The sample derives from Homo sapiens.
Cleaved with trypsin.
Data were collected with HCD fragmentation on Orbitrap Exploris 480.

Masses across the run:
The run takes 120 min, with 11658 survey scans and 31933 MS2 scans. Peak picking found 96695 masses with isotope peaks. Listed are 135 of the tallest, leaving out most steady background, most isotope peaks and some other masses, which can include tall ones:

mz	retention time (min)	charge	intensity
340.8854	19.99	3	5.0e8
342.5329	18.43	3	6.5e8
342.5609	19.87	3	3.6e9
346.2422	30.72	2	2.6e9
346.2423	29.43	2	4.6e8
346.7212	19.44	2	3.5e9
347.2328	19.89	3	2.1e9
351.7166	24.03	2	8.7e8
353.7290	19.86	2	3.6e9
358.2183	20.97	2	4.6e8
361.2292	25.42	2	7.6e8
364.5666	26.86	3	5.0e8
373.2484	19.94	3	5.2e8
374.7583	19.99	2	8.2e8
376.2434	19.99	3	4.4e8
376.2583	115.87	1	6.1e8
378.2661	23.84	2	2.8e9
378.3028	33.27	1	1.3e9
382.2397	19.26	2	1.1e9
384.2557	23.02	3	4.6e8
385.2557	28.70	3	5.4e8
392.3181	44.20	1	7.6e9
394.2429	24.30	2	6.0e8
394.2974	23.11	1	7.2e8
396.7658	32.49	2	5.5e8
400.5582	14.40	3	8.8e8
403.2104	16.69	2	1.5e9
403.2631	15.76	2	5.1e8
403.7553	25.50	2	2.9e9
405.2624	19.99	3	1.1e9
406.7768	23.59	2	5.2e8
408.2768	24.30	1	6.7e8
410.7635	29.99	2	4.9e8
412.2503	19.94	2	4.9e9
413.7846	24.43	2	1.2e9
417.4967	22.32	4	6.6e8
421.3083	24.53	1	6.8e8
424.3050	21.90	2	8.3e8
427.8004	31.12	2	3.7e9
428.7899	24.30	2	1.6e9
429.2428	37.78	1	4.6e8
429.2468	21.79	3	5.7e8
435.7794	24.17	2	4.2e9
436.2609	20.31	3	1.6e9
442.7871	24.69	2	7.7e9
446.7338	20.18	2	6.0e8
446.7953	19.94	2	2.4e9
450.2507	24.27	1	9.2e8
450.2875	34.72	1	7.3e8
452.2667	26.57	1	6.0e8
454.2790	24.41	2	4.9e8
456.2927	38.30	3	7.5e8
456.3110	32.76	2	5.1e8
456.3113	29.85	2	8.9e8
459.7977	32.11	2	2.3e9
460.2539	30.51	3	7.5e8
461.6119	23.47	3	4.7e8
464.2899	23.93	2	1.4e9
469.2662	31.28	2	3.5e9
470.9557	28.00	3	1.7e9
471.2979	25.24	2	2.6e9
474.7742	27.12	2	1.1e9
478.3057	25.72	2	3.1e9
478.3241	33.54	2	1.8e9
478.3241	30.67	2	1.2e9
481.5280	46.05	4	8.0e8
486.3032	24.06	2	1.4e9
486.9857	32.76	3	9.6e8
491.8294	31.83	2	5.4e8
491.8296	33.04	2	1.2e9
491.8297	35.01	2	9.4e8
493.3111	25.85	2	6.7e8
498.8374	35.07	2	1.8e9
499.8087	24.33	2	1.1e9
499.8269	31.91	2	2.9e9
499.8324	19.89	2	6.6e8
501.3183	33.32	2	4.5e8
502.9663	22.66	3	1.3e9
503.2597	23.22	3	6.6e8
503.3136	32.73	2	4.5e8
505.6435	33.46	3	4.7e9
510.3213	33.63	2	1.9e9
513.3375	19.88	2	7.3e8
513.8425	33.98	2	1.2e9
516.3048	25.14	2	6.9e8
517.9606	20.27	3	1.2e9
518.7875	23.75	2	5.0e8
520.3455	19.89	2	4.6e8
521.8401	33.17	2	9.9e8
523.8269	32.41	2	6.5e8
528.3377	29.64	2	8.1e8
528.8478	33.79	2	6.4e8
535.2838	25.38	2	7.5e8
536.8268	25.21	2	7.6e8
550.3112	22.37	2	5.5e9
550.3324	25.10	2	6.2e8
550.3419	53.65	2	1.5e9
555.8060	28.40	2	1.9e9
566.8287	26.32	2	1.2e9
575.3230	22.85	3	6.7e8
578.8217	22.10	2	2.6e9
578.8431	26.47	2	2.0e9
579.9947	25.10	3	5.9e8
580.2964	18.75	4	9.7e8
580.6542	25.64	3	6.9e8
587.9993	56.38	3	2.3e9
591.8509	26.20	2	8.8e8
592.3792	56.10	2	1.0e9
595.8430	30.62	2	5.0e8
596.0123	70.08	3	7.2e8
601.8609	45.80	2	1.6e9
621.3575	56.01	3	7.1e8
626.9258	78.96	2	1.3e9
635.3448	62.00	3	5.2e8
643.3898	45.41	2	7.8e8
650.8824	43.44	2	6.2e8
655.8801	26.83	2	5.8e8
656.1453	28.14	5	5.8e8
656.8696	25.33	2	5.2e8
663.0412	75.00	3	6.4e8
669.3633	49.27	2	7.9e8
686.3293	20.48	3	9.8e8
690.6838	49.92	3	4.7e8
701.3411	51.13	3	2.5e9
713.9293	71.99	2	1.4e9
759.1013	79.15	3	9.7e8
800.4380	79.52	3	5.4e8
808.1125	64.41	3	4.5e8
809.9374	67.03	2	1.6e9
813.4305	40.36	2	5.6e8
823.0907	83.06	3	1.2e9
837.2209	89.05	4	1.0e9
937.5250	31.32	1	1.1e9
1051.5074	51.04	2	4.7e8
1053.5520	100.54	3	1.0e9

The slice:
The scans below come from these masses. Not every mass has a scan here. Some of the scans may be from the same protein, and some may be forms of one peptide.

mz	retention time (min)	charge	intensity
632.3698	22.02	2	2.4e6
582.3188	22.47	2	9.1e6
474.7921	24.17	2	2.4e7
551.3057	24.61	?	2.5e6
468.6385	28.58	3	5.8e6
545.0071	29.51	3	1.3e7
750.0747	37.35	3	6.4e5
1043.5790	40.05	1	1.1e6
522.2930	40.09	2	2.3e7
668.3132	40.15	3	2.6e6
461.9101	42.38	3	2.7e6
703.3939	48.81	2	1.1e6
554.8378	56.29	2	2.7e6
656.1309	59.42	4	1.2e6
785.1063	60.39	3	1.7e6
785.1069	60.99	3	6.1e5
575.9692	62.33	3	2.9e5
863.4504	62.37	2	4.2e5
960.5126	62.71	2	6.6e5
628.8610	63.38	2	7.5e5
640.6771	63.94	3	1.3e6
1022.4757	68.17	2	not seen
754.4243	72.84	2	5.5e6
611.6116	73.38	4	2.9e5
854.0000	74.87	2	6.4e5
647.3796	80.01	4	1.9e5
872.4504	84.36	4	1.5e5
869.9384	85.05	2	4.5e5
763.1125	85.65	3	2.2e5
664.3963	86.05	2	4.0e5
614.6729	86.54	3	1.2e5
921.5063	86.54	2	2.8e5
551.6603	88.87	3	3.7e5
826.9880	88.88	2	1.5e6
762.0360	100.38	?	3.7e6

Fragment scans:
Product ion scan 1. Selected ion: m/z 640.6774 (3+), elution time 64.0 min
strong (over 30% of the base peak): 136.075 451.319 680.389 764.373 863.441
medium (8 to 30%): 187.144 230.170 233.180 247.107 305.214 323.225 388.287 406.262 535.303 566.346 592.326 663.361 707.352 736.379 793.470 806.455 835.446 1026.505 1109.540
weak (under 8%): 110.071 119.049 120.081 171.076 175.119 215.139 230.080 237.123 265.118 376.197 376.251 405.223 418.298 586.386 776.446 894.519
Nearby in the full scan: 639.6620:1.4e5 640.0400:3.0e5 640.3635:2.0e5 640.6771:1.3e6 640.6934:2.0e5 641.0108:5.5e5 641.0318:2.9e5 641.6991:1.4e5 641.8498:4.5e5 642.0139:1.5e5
Sequences that fit:
1. [+304.2071]-TEGDGVYTLNDK[+304.2071]: 0.99
Explained peaks: 136.075: imm(Y) | 187.144: int TL-CO | 215.139: int TL | 237.123: int YT-CO | 247.107: int YT-H2O | 265.118: int YT | 305.214: whole tag | 406.262: b1 | 451.319: y1 | 535.303: b2 | 566.346: y2 | 592.326: b3 | 663.361: y3-NH3 | 680.389: y3 | 707.352: b4 | 736.379: a5 | 764.373: b5 | 776.446: y4-NH3 | 793.470: y4 | 835.446: a6 | 863.441: b6 | 894.519: y5 | 1026.505: b7 | 1109.540: b8-H2O

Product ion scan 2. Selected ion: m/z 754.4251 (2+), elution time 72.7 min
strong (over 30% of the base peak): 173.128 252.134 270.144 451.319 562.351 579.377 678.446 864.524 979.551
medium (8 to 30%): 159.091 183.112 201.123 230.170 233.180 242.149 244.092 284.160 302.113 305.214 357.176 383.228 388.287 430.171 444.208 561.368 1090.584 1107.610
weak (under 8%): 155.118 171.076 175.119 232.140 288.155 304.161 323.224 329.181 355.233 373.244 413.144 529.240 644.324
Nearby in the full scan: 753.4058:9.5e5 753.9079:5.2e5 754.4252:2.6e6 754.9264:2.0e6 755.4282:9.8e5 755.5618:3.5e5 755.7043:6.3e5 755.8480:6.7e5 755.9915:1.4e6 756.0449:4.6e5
Sequences that fit:
1. VTSIQDWVQK[+304.2071]: 0.99
Explained peaks: 159.091: imm(W) | 173.128: a2 | 183.112: b2-H2O | 201.123: b2 | 242.149: int IQ | 244.092: int QD | 270.144: b3-H2O | 288.155: b3 | 302.113: int DW | 305.214: whole tag | 329.181: int SIQ | 357.176: int IQD | 383.228: b4-H2O | 430.171: int QDW | 444.208: int SIQD | 451.319: y1 | 529.240: int QDWV | 561.368: y2-H2O | 562.351: y2-NH3 | 579.377: y2 | 644.324: b6 | 678.446: y3 | 864.524: y4 | 979.551: y5 | 1090.584: y6-NH3 | 1107.610: y6

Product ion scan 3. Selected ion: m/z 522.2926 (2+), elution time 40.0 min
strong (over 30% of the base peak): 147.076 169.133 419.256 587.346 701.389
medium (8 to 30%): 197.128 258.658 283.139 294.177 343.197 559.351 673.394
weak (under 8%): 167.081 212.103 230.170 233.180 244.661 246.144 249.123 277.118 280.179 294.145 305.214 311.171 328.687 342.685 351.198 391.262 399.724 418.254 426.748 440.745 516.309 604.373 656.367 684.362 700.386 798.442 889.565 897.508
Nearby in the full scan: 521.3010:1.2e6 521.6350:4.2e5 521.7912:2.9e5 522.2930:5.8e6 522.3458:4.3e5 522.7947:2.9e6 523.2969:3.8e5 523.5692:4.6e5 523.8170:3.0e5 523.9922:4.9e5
Sequences that fit:
1. [+304.2071]-NPANPVQ: 0.99
Explained peaks: 147.076: y1 | 169.133: int PV-CO | 197.128: int PV | 212.103: int NP | 246.144: y2 | 283.139: int PAN | 305.214: whole tag | 311.171: int NPV | 343.197: y3 | 391.262: a1 | 419.256: b1 | 516.309: b2 | 559.351: a3 | 587.346: b3 | 673.394: a4 | 684.362: b4-NH3 | 701.389: b4 | 798.442: b5 | 897.508: b6

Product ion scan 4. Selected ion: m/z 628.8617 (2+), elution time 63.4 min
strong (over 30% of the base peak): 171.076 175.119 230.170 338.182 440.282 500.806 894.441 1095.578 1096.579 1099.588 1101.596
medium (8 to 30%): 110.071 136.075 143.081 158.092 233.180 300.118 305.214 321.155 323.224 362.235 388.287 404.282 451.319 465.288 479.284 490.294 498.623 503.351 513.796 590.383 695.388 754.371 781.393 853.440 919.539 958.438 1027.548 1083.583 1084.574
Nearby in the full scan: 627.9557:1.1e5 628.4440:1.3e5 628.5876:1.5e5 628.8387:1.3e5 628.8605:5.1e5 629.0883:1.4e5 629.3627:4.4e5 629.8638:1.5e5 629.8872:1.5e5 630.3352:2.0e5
Sequences that fit:
1. [+304.2071]-VVSLSEYR: 0.99
Explained peaks: 136.075: imm(Y) | 158.092: y1-NH3 | 175.119: y1 | 305.214: whole tag | 321.155: y2-NH3 | 338.182: y2 | 404.282: b1 | 503.351: b2 | 590.383: b3 | 754.371: y6 | 853.440: y7 | 919.539: b6

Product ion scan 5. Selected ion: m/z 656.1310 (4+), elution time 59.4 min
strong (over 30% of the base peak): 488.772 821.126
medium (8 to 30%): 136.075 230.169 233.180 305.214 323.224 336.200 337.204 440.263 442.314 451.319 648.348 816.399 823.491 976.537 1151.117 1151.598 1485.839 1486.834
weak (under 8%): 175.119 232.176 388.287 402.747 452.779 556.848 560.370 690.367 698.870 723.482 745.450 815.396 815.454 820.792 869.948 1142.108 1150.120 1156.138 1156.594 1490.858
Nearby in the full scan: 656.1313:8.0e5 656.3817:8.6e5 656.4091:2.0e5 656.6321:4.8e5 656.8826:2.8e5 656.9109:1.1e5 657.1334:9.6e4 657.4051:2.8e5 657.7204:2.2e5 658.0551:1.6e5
Sequences that fit:
1. [+304.2071]-LRTEGDGVYTLNDK[+304.2071]K[+304.2071]: 0.99
Explained peaks: 136.075: imm(Y) | 305.214: whole tag | 402.747: b4++ | 442.314: y2++ | 451.319: y1 | 488.772: b6++ | 556.848: y4++ | 648.348: b9++ | 698.870: b10++ | 745.450: y7++ | 823.491: y9++ | 869.948: b13++ | 976.537: b6

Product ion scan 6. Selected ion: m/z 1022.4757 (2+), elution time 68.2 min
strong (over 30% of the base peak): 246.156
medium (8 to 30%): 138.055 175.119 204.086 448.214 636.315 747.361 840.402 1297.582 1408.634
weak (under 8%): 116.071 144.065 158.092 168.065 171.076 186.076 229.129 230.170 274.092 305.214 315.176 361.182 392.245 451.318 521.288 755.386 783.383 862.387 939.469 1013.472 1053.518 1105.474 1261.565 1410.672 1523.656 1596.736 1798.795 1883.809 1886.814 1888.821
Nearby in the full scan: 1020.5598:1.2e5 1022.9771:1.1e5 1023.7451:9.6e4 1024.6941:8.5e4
Sequences that fit:
1. [+304.2071]-SEDFGVNEDLADSDAR: 0.99
Explained peaks: 158.092: y1-NH3 | 175.119: y1 | 229.129: y2-NH3 | 246.156: y2 | 305.214: whole tag | 361.182: y3 | 392.245: b1 | 448.214: y4 | 521.288: b2 | 636.315: b3 | 747.361: y7 | 755.386: a4 | 783.383: b4 | 840.402: b5 | 862.387: y8 | 939.469: b6 | 1013.472: prec-H2O++ | 1053.518: b7 | 1105.474: y10 | 1261.565: y12 | 1297.582: b9 | 1408.634: y13 | 1410.672: b10 | 1523.656: y14 | 1596.736: b12 | 1798.795: b14

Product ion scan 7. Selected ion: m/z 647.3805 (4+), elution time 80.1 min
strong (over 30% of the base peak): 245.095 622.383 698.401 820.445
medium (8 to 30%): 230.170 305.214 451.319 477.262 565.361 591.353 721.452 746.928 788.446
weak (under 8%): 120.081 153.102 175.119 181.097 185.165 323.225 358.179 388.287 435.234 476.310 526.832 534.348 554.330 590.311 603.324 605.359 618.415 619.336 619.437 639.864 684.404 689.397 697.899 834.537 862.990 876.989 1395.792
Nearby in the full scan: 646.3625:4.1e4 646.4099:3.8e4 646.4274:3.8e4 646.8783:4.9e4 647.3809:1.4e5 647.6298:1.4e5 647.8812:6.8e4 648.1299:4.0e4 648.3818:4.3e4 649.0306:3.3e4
Sequences that fit:
1. [+304.2071]-VK[+304.2071]DTEDVPM[+15.9949]ILVGNK[+304.2071]: 0.99
Explained peaks: 245.095: int PM[+15.9949] | 305.214: whole tag | 358.179: int PM[+15.9949]I | 451.319: y1 | 476.310: b3++ | 526.832: b4++ | 565.361: y2 | 591.353: b5++ | 605.359: y3-NH3 | 622.383: y3 | 639.864: b6-H2O++ | 689.397: b7-H2O++ | 698.401: b7++ | 721.452: y4 | 746.928: b8++ | 820.445: b9++ | 834.537: y5 | 876.989: b10++ | 1395.792: b7

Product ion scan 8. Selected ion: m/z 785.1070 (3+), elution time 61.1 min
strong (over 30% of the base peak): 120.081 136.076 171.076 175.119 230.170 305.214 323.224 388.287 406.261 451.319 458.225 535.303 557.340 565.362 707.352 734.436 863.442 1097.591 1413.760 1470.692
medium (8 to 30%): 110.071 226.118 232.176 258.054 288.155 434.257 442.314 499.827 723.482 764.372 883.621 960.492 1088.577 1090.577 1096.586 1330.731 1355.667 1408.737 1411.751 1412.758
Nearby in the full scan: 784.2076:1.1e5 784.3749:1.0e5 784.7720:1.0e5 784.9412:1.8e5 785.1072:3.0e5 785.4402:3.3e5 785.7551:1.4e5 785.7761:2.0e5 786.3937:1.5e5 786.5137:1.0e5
Against scan 1, the neutral mass is about 433.29 Da heavier. Shared peaks include scan 1's b1, b2, b4, b5, b6 and y1.
Sequences that fit:
1. [+304.2071]-TEGDGVYTLN[+0.9840]DK[+304.2071]K[+304.2071]: 0.98
Explained peaks: 136.076: imm(Y) | 305.214: whole tag | 406.261: b1 | 442.314: y2++ | 451.319: y1 | 499.827: y3++ | 535.303: b2 | 557.340: y4++ | 707.352: b4 | 764.372: b5 | 863.442: b6 | 883.621: y2 | 1355.667: b10 | 1470.692: b11

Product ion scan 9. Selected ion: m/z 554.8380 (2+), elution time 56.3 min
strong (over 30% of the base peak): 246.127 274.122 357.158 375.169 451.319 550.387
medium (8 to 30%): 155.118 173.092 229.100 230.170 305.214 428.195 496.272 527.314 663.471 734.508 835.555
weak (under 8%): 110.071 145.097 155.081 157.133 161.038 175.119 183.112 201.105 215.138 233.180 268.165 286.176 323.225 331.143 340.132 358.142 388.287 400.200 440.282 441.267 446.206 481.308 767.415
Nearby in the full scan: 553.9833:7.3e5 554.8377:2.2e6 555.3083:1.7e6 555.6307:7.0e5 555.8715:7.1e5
Sequences that fit:
1. C[+57.0215]LTAIVK[+304.2071]: 0.99
Explained peaks: 145.097: int TA-CO | 155.081: int TA-H2O | 173.092: int TA | 215.138: int LT | 246.127: a2 | 268.165: int LTA-H2O | 274.122: b2 | 286.176: int LTA | 305.214: whole tag | 357.158: b3-H2O | 375.169: b3 | 428.195: b4-H2O | 446.206: b4 | 451.319: y1 | 550.387: y2 | 663.471: y3 | 734.508: y4 | 835.555: y5

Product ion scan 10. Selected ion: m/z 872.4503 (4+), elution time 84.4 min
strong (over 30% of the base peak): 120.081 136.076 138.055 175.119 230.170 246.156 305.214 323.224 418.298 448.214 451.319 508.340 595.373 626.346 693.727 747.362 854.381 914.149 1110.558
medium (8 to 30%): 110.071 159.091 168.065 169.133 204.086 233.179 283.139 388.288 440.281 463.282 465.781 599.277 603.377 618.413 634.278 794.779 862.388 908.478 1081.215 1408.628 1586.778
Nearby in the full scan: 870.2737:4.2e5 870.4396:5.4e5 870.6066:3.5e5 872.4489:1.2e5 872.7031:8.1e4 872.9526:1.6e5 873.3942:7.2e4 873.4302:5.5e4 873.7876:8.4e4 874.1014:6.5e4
Compared with scan 6, the neutral mass is about 1442.84 Da heavier. The peaks in common include scan 6's y1, y2, y4, y7, y8 and y13.
Sequences that fit:
1. [+304.2071]-NALLSLAK[+304.2071]GDRSEDFGVNEDLADSDAR: 0.90
Explained peaks: 120.081: imm(F) | 175.119: y1 | 246.156: y2 | 305.214: whole tag | 448.214: y4 | 603.377: b3 | 634.278: y6 | 693.727: b14+++ | 747.362: y7 | 794.779: b17+++ | 862.388: y8 | 914.149: b20+++ | 1081.215: b25+++ | 1408.628: y13

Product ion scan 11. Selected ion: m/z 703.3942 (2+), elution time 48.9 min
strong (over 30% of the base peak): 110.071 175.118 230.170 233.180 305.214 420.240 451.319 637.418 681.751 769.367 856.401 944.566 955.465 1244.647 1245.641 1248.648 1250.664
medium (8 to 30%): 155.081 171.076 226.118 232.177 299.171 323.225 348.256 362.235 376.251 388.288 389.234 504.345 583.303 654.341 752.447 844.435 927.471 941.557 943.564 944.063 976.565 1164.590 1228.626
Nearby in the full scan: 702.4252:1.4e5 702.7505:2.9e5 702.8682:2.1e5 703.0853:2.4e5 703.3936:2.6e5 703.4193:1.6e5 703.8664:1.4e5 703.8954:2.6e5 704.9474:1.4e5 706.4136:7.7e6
Sequences that fit:
1. [+304.2071]-AYDDSVK[+304.2071]: 0.95
Explained peaks: 305.214: whole tag | 348.256: a1 | 376.251: b1 | 451.319: y1 | 637.418: y3 | 654.341: b3 | 752.447: y4 | 769.367: b4 | 856.401: b5 | 927.471: a6 | 955.465: b6

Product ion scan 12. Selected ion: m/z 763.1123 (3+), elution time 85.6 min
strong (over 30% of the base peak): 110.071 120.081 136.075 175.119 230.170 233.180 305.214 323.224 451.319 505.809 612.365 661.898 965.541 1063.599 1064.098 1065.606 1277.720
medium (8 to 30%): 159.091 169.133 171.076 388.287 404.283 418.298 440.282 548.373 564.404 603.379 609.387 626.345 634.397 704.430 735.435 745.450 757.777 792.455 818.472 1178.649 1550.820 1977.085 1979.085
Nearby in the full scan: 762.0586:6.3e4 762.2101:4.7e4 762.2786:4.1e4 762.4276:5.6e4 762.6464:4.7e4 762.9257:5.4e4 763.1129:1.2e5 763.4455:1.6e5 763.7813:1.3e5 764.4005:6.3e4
Sequences that fit:
1. [+304.2071]-K[+304.2071]GTDVNVFNTILTTR: 0.99
Explained peaks: 120.081: imm(F) | 175.119: y1 | 305.214: whole tag | 505.809: b4++ | 603.379: y5 | 612.365: b6++ | 661.898: b7++ | 704.430: y6 | 735.435: b8++ | 792.455: b9++ | 818.472: y7 | 965.541: y8 | 1178.649: y10 | 1277.720: y11 | 1550.820: y14

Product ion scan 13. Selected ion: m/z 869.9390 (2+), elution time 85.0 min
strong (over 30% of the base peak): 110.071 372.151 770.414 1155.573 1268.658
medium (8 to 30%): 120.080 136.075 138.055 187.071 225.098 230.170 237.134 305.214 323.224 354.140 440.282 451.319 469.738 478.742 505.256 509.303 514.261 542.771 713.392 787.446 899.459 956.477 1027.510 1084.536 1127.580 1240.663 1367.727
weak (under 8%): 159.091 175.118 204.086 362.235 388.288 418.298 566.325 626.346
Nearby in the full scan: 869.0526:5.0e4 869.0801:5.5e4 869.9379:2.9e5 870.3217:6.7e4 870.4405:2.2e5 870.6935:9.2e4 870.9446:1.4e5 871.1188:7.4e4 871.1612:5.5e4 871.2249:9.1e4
Sequences that fit:
1. [+304.2071]-GFGFGQ[+0.9840]GAGALVHSE: 0.99
Explained peaks: 110.071: imm(H) | 120.080: imm(F) | 187.071: int GQ[+0.9840] | 225.098: int HS | 237.134: int VH | 305.214: whole tag | 354.140: y3-H2O | 362.235: b1 | 372.151: y3 | 509.303: b2 | 566.325: b3 | 713.392: b4 | 770.414: b5 | 899.459: b6 | 956.477: b7 | 1027.510: b8 | 1084.536: b9 | 1127.580: a10 | 1155.573: b10 | 1240.663: a11 | 1268.658: b11 | 1367.727: b12

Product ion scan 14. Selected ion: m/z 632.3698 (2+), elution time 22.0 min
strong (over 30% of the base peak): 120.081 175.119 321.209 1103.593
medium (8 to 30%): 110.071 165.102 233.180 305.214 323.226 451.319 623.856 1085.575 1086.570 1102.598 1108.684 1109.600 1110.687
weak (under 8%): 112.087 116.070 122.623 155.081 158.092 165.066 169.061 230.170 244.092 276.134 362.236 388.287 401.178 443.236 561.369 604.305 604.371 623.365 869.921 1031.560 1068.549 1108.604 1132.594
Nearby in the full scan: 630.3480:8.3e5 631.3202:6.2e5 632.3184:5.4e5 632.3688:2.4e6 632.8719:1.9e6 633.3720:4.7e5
Sequences that fit:
1. QK[+304.2071]VSVNER: 0.65
Explained peaks: 112.087: imm(R-NH3) | 158.092: y1-NH3 | 175.119: y1 | 305.214: whole tag | 401.178: y3-NH3 | 561.369: b2 | 604.305: y5 | 623.365: prec-H2O++ | 623.856: prec-NH3++

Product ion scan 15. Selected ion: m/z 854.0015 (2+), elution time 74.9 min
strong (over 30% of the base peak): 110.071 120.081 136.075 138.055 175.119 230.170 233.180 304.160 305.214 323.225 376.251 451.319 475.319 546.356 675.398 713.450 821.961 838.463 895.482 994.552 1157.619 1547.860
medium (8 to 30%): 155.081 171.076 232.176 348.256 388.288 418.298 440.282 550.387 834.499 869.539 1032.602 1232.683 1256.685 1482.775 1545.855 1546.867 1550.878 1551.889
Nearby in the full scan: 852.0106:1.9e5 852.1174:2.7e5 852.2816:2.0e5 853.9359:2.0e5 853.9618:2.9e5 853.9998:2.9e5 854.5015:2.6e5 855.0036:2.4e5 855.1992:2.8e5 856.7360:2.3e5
Sequences that fit:
1. [+304.2071]-AVAEYGVYVK[+304.2071]: 0.99
Explained peaks: 136.075: imm(Y) | 305.214: whole tag | 348.256: a1 | 376.251: b1 | 451.319: y1 | 475.319: b2 | 546.356: b3 | 550.387: y2 | 675.398: b4 | 713.450: y3 | 838.463: b5 | 869.539: y5 | 895.482: b6 | 994.552: b7 | 1032.602: y6 | 1157.619: b8 | 1232.683: y8 | 1256.685: b9

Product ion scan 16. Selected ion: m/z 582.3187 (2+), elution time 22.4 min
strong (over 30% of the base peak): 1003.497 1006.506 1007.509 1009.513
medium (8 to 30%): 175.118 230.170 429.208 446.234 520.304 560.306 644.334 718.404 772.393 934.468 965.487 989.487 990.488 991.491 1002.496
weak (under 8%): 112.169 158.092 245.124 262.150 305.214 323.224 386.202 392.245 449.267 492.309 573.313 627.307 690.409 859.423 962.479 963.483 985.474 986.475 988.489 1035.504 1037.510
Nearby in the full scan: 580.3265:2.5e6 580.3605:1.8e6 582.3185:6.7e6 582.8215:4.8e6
Sequences that fit:
1. [+304.2071]-SGAPTPSSR: 0.99
Explained peaks: 158.092: y1-NH3 | 175.118: y1 | 245.124: y2-NH3 | 262.150: y2 | 305.214: whole tag | 392.245: b1 | 429.208: y4-NH3 | 446.234: y4 | 449.267: b2 | 492.309: a3 | 520.304: b3 | 573.313: prec-H2O++ | 627.307: y6-NH3 | 644.334: y6 | 690.409: a5 | 718.404: b5 | 772.393: y8

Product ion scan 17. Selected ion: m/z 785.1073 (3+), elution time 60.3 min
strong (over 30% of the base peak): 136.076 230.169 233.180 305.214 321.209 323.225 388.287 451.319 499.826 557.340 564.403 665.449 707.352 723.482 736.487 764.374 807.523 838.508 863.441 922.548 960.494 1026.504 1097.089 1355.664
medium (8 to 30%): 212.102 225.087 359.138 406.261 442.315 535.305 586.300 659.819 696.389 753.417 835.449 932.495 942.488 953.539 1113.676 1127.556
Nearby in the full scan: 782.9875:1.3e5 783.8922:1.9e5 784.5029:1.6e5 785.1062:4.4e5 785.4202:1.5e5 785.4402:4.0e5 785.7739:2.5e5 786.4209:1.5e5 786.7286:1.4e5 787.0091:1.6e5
The same precursor as scan 8. The peaks in common include scan 8's b4, b5, b6, b10, y1, y2++, y3++ and y4++.
Sequences that fit:
1. [+304.2071]-TEGDGVYTLN[+0.9840]DK[+304.2071]K[+304.2071]: 0.99
Explained peaks: 136.076: imm(Y) | 305.214: whole tag | 406.261: b1 | 442.315: y2++ | 451.319: y1 | 499.826: y3++ | 535.305: b2 | 557.340: y4++ | 707.352: b4 | 764.374: b5 | 835.449: a6 | 863.441: b6 | 1026.504: b7 | 1113.676: y4 | 1127.556: b8 | 1355.664: b10

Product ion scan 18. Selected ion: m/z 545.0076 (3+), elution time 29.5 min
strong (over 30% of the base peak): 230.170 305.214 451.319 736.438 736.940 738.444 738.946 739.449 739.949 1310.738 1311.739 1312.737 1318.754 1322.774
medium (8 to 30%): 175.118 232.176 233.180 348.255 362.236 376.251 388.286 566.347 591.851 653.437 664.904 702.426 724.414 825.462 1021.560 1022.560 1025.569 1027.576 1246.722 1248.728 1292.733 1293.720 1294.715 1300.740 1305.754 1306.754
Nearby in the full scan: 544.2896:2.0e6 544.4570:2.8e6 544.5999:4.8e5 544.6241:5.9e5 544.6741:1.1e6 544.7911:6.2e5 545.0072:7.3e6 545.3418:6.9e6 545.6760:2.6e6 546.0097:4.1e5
Sequences that fit:
1. [+304.2071]-AK[+304.2071]TGTDK[+304.2071]: 0.90
Explained peaks: 305.214: whole tag | 348.255: a1 | 376.251: b1 | 451.319: y1 | 566.347: y2 | 591.851: b6++ | 724.414: y4 | 825.462: y5

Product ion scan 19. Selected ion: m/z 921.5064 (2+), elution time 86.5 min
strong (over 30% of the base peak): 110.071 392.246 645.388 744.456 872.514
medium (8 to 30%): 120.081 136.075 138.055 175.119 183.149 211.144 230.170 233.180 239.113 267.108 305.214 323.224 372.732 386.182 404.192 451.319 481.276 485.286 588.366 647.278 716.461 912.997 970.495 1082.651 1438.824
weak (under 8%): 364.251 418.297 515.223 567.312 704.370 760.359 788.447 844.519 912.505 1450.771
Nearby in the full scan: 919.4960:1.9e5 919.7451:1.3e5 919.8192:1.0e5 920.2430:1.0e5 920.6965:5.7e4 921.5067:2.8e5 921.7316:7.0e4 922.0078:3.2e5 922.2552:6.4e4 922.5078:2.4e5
Sequences that fit:
1. [+304.2071]-SPVGVQPILNEHTF: 0.99
Explained peaks: 110.071: imm(H) | 120.081: imm(F) | 183.149: int PI-CO | 211.144: int PI | 239.113: int HT | 267.108: int EH | 305.214: whole tag | 364.251: a1 | 386.182: y3-H2O | 392.246: b1 | 404.192: y3 | 481.276: int PVGVQ | 515.223: y4-H2O | 567.312: int PILNE | 588.366: b3 | 645.388: b4 | 647.278: y5 | 704.370: int PILNEH | 716.461: a5 | 744.456: b5 | 760.359: y6 | 788.447: b12++ | 844.519: a6 | 872.514: b6 | 912.505: prec-H2O++ | 912.997: prec-NH3++ | 970.495: y8 | 1082.651: b8 | 1438.824: b11 | 1450.771: y13

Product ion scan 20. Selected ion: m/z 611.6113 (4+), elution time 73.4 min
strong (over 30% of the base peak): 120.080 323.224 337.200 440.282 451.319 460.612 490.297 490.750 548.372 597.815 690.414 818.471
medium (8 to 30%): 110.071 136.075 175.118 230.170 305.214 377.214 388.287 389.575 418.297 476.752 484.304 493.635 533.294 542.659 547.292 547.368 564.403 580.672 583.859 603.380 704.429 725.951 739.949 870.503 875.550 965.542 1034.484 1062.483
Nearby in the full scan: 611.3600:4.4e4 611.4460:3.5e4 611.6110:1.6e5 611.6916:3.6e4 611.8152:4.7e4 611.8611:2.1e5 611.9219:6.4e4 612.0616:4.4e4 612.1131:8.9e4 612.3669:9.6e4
Against scan 12, the neutral mass is about 156.10 Da heavier. Shared peaks include scan 12's y1, y5, y6, y7 and y8. Moved by the same mass, divided by the ion's charge: that scan's b4++ to 583.859 (b5++ here), b6++ to 690.414 (b7++ here), b7++ to 739.949 (b8++ here), b9++ to 870.503 (b10++ here).
Sequences that fit:
1. [+304.2071]-RK[+304.2071]GTDVNVFNTILTTR: 0.99
Explained peaks: 120.080: imm(F) | 175.118: y1 | 305.214: whole tag | 377.214: y3 | 389.575: b5+++ | 460.612: b7+++ | 490.297: y4 | 493.635: b8+++ | 542.659: b9+++ | 580.672: b10+++ | 583.859: b5++ | 603.380: y5 | 690.414: b7++ | 704.429: y6 | 739.949: b8++ | 818.471: y7 | 870.503: b10++ | 965.542: y8

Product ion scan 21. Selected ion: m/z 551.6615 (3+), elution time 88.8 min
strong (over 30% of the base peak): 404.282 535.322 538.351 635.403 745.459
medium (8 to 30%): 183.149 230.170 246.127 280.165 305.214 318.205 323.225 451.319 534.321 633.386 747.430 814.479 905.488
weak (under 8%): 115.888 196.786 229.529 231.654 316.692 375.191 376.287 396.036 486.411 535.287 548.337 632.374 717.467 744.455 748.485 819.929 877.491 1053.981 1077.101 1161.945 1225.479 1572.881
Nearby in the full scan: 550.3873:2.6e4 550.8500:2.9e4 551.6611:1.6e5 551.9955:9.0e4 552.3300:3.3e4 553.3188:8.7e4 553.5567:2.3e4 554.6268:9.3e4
Sequences that fit:
1. [+304.2071]-VMPIC[+57.0215]LPSK[+304.2071]: 0.99
Explained peaks: 305.214: whole tag | 318.205: y3++ | 376.287: a1 | 404.282: b1 | 451.319: y1 | 535.322: b2 | 538.351: y2 | 632.374: b3 | 635.403: y3 | 717.467: a4 | 745.459: b4 | 748.485: y4 | 877.491: a5 | 905.488: b5

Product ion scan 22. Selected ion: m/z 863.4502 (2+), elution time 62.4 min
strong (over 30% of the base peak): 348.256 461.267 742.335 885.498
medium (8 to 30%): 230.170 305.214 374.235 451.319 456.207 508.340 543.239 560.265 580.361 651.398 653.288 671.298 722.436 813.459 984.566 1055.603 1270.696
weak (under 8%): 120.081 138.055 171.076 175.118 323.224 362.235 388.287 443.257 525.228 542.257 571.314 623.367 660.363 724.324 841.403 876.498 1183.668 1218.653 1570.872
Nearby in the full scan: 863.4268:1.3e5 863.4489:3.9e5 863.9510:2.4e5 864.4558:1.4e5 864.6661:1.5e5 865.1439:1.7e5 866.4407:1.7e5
Sequences that fit:
1. [+304.2071]-C[+47.9847]SQAVYAAEK[+304.2071]: 0.90
Explained peaks: 305.214: whole tag | 443.257: y5++ | 451.319: y1 | 456.207: b1 | 525.228: b2-H2O | 543.239: b2 | 580.361: y2 | 651.398: y3 | 653.288: b3-H2O | 671.298: b3 | 722.436: y4 | 724.324: b4-H2O | 742.335: b4 | 841.403: b5 | 885.498: y5 | 984.566: y6 | 1055.603: y7 | 1183.668: y8 | 1270.696: y9

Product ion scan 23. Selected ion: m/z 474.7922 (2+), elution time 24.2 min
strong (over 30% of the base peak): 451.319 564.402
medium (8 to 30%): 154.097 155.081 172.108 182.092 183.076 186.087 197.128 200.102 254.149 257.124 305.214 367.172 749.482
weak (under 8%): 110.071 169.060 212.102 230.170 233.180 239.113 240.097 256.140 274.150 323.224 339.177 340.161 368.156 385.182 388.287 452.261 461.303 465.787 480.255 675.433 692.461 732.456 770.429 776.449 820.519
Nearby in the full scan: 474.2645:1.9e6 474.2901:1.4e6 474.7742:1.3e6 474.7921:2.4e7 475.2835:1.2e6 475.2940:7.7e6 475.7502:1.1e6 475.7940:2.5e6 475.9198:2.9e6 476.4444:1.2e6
Sequences that fit:
1. QGAAGLK[+304.2071]: 0.98
Explained peaks: 169.060: b2-NH3 | 186.087: b2 | 200.102: int GAA | 239.113: b3-H2O | 240.097: b3-NH3 | 257.124: b3 | 305.214: whole tag | 367.172: b5-H2O | 368.156: b5-NH3 | 385.182: b5 | 451.319: y1 | 465.787: prec-H2O++ | 480.255: b6-H2O | 564.402: y2 | 675.433: y4-NH3 | 692.461: y4 | 820.519: y6

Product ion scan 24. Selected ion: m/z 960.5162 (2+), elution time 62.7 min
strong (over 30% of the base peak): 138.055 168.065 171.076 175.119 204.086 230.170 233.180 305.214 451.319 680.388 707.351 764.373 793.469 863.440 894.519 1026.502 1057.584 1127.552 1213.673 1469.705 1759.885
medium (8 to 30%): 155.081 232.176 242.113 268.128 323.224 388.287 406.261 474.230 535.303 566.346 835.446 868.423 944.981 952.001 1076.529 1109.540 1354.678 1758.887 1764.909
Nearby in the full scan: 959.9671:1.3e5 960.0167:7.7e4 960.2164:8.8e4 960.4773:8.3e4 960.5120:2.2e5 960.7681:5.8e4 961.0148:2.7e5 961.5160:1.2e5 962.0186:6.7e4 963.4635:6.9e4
Same neutral mass as scan 1, at another charge. Shared peaks include scan 1's b5, b6, b7, y1, y2, y3, y4 and y5.
Sequences that fit:
1. [+304.2071]-TEGDGVYTLNDK[+304.2071]: 0.99
Explained peaks: 305.214: whole tag | 406.261: b1 | 451.319: y1 | 535.303: b2 | 566.346: y2 | 680.388: y3 | 707.351: b4 | 764.373: b5 | 793.469: y4 | 835.446: a6 | 863.440: b6 | 894.519: y5 | 952.001: prec-NH3++ | 1026.502: b7 | 1057.584: y6 | 1109.540: b8-H2O | 1127.552: b8 | 1213.673: y8 | 1354.678: b10 | 1469.705: b11

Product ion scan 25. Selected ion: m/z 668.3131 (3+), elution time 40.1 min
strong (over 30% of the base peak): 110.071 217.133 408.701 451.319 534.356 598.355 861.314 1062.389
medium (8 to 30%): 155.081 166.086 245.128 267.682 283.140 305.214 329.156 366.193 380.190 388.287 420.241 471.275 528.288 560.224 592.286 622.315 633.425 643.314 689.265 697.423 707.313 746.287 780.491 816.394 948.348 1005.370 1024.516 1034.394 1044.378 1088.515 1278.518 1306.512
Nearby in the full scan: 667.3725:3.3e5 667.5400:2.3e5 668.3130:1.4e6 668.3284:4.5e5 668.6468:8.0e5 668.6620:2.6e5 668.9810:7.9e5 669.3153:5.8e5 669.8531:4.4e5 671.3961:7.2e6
Sequences that fit: unknown

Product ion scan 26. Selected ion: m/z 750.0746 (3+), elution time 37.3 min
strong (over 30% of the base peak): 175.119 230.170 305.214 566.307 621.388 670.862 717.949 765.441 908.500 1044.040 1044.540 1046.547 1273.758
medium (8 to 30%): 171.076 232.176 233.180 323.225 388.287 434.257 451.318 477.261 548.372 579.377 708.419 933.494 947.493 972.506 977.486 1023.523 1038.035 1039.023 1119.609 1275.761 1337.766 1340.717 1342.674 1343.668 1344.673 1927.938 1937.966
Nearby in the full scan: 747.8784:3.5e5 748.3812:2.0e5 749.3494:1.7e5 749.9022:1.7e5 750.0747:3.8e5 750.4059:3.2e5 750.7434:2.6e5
Sequences that fit:
1. [+304.2071]-EETK[+304.2071]EDAEEK[+304.2071]Q: 0.90
Explained peaks: 305.214: whole tag | 434.257: b1 | 579.377: y2 | 670.862: b6++ | 708.419: y3 | 908.500: y5 | 1023.523: y6 | 1340.717: b6

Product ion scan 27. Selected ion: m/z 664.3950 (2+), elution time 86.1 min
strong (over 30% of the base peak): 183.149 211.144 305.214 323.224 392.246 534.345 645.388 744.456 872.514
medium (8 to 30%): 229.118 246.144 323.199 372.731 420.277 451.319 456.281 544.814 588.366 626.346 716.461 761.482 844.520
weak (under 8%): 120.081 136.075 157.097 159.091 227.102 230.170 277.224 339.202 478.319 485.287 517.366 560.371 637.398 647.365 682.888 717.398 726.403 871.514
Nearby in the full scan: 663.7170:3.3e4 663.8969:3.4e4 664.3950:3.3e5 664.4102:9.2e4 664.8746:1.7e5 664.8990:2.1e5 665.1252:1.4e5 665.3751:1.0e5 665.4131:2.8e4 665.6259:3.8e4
Compared with scan 19, this peptide measures about 514.22 Da lighter. The peaks in common include that scan's b1, b3, b4, b5 and b6. Moved by the same mass: scan 19's y8 to 456.281 (y4 here).
Sequences that fit:
1. [+304.2071]-SPVGVQPILN: 0.99
Explained peaks: 157.097: int VG | 183.149: int PI-CO | 211.144: int PI | 229.118: y2-NH3 | 246.144: y2 | 305.214: whole tag | 339.202: int QPI | 392.246: b1 | 456.281: y4 | 560.371: a3 | 588.366: b3 | 645.388: b4 | 716.461: a5 | 744.456: b5 | 844.520: a6 | 872.514: b6

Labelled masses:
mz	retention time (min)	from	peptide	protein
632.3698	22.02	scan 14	QK[+304.2071]VSVNER (uncertain)	HP, if the peptide is right
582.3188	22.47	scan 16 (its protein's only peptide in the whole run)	[+304.2071]-SGAPTPSSR	SORBS2 (or a close relative) (rests on one peptide)
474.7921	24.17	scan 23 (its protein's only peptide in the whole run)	QGAAGLK[+304.2071]	COL4A3 (rests on one peptide)
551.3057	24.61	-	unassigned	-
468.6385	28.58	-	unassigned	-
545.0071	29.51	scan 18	[+304.2071]-AK[+304.2071]TGTDK[+304.2071]	COTL1
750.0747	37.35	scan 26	[+304.2071]-EETK[+304.2071]EDAEEK[+304.2071]Q	RANBP1
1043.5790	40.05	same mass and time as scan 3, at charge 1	[+304.2071]-NPANPVQ	HP (or a close relative)
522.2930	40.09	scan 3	[+304.2071]-NPANPVQ	HP (or a close relative)
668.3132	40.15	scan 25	unassigned	-
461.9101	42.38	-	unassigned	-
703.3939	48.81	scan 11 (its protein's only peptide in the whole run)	[+304.2071]-AYDDSVK[+304.2071]	HMGXB4 (rests on one peptide)
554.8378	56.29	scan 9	C[+57.0215]LTAIVK[+304.2071]	ANXA1
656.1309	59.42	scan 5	[+304.2071]-LRTEGDGVYTLNDK[+304.2071]K[+304.2071]	HP (or a close relative)
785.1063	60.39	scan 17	[+304.2071]-TEGDGVYTLN[+0.9840]DK[+304.2071]K[+304.2071]	HP (or a close relative)
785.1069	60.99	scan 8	[+304.2071]-TEGDGVYTLN[+0.9840]DK[+304.2071]K[+304.2071]	HP (or a close relative)
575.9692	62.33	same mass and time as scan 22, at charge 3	[+304.2071]-C[+47.9847]SQAVYAAEK[+304.2071]	CSRP1
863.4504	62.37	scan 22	[+304.2071]-C[+47.9847]SQAVYAAEK[+304.2071]	CSRP1
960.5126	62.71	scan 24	[+304.2071]-TEGDGVYTLNDK[+304.2071]	HP (or a close relative)
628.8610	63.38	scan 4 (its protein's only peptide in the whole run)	[+304.2071]-VVSLSEYR	NOP56 (rests on one peptide)
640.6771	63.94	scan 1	[+304.2071]-TEGDGVYTLNDK[+304.2071]	HP (or a close relative)
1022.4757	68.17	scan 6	[+304.2071]-SEDFGVNEDLADSDAR	ANXA1
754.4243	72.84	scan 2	VTSIQDWVQK[+304.2071]	HP
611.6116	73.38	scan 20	[+304.2071]-RK[+304.2071]GTDVNVFNTILTTR	ANXA1
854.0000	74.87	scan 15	[+304.2071]-AVAEYGVYVK[+304.2071]	HP (or a close relative)
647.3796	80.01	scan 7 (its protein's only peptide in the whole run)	[+304.2071]-VK[+304.2071]DTEDVPM[+15.9949]ILVGNK[+304.2071]	RAP1A (rests on one peptide)
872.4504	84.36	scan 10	[+304.2071]-NALLSLAK[+304.2071]GDRSEDFGVNEDLADSDAR	ANXA1
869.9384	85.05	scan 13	[+304.2071]-GFGFGQ[+0.9840]GAGALVHSE	CSRP1
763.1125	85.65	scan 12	[+304.2071]-K[+304.2071]GTDVNVFNTILTTR	ANXA1
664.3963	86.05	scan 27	[+304.2071]-SPVGVQPILN	HP (or a close relative)
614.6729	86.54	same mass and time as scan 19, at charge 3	[+304.2071]-SPVGVQPILNEHTF	HP (or a close relative)
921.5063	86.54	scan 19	[+304.2071]-SPVGVQPILNEHTF	HP (or a close relative)
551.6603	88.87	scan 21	[+304.2071]-VMPIC[+57.0215]LPSK[+304.2071]	HP (or a close relative)
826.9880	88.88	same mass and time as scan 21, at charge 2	[+304.2071]-VMPIC[+57.0215]LPSK[+304.2071]	HP (or a close relative)
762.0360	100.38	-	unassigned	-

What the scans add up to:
- Scans 1, 2, 3, 5, 8, 15, 17, 19, 21, 24 and 27: 9 peptides of Haptoglobin (HP, P00738). These scans cover residues 58-72, 154-160, 262-270, 326-339 and 382-401 of its 406 residues. 8 of the peptides could also come from a close relative. Scan 14 may belong here too.
- Scans 6, 9, 10, 12 and 20: 5 peptides of Annexin A1 (ANXA1, P04083). These scans cover residues 178-204, 213-228 and 263-269 of its 346 residues.
- Scans 13 and 22: 2 peptides of Cysteine and glycine-rich protein 1 (CSRP1, P21291). These scans cover residues 122-131 and 179-193 of its 193 residues.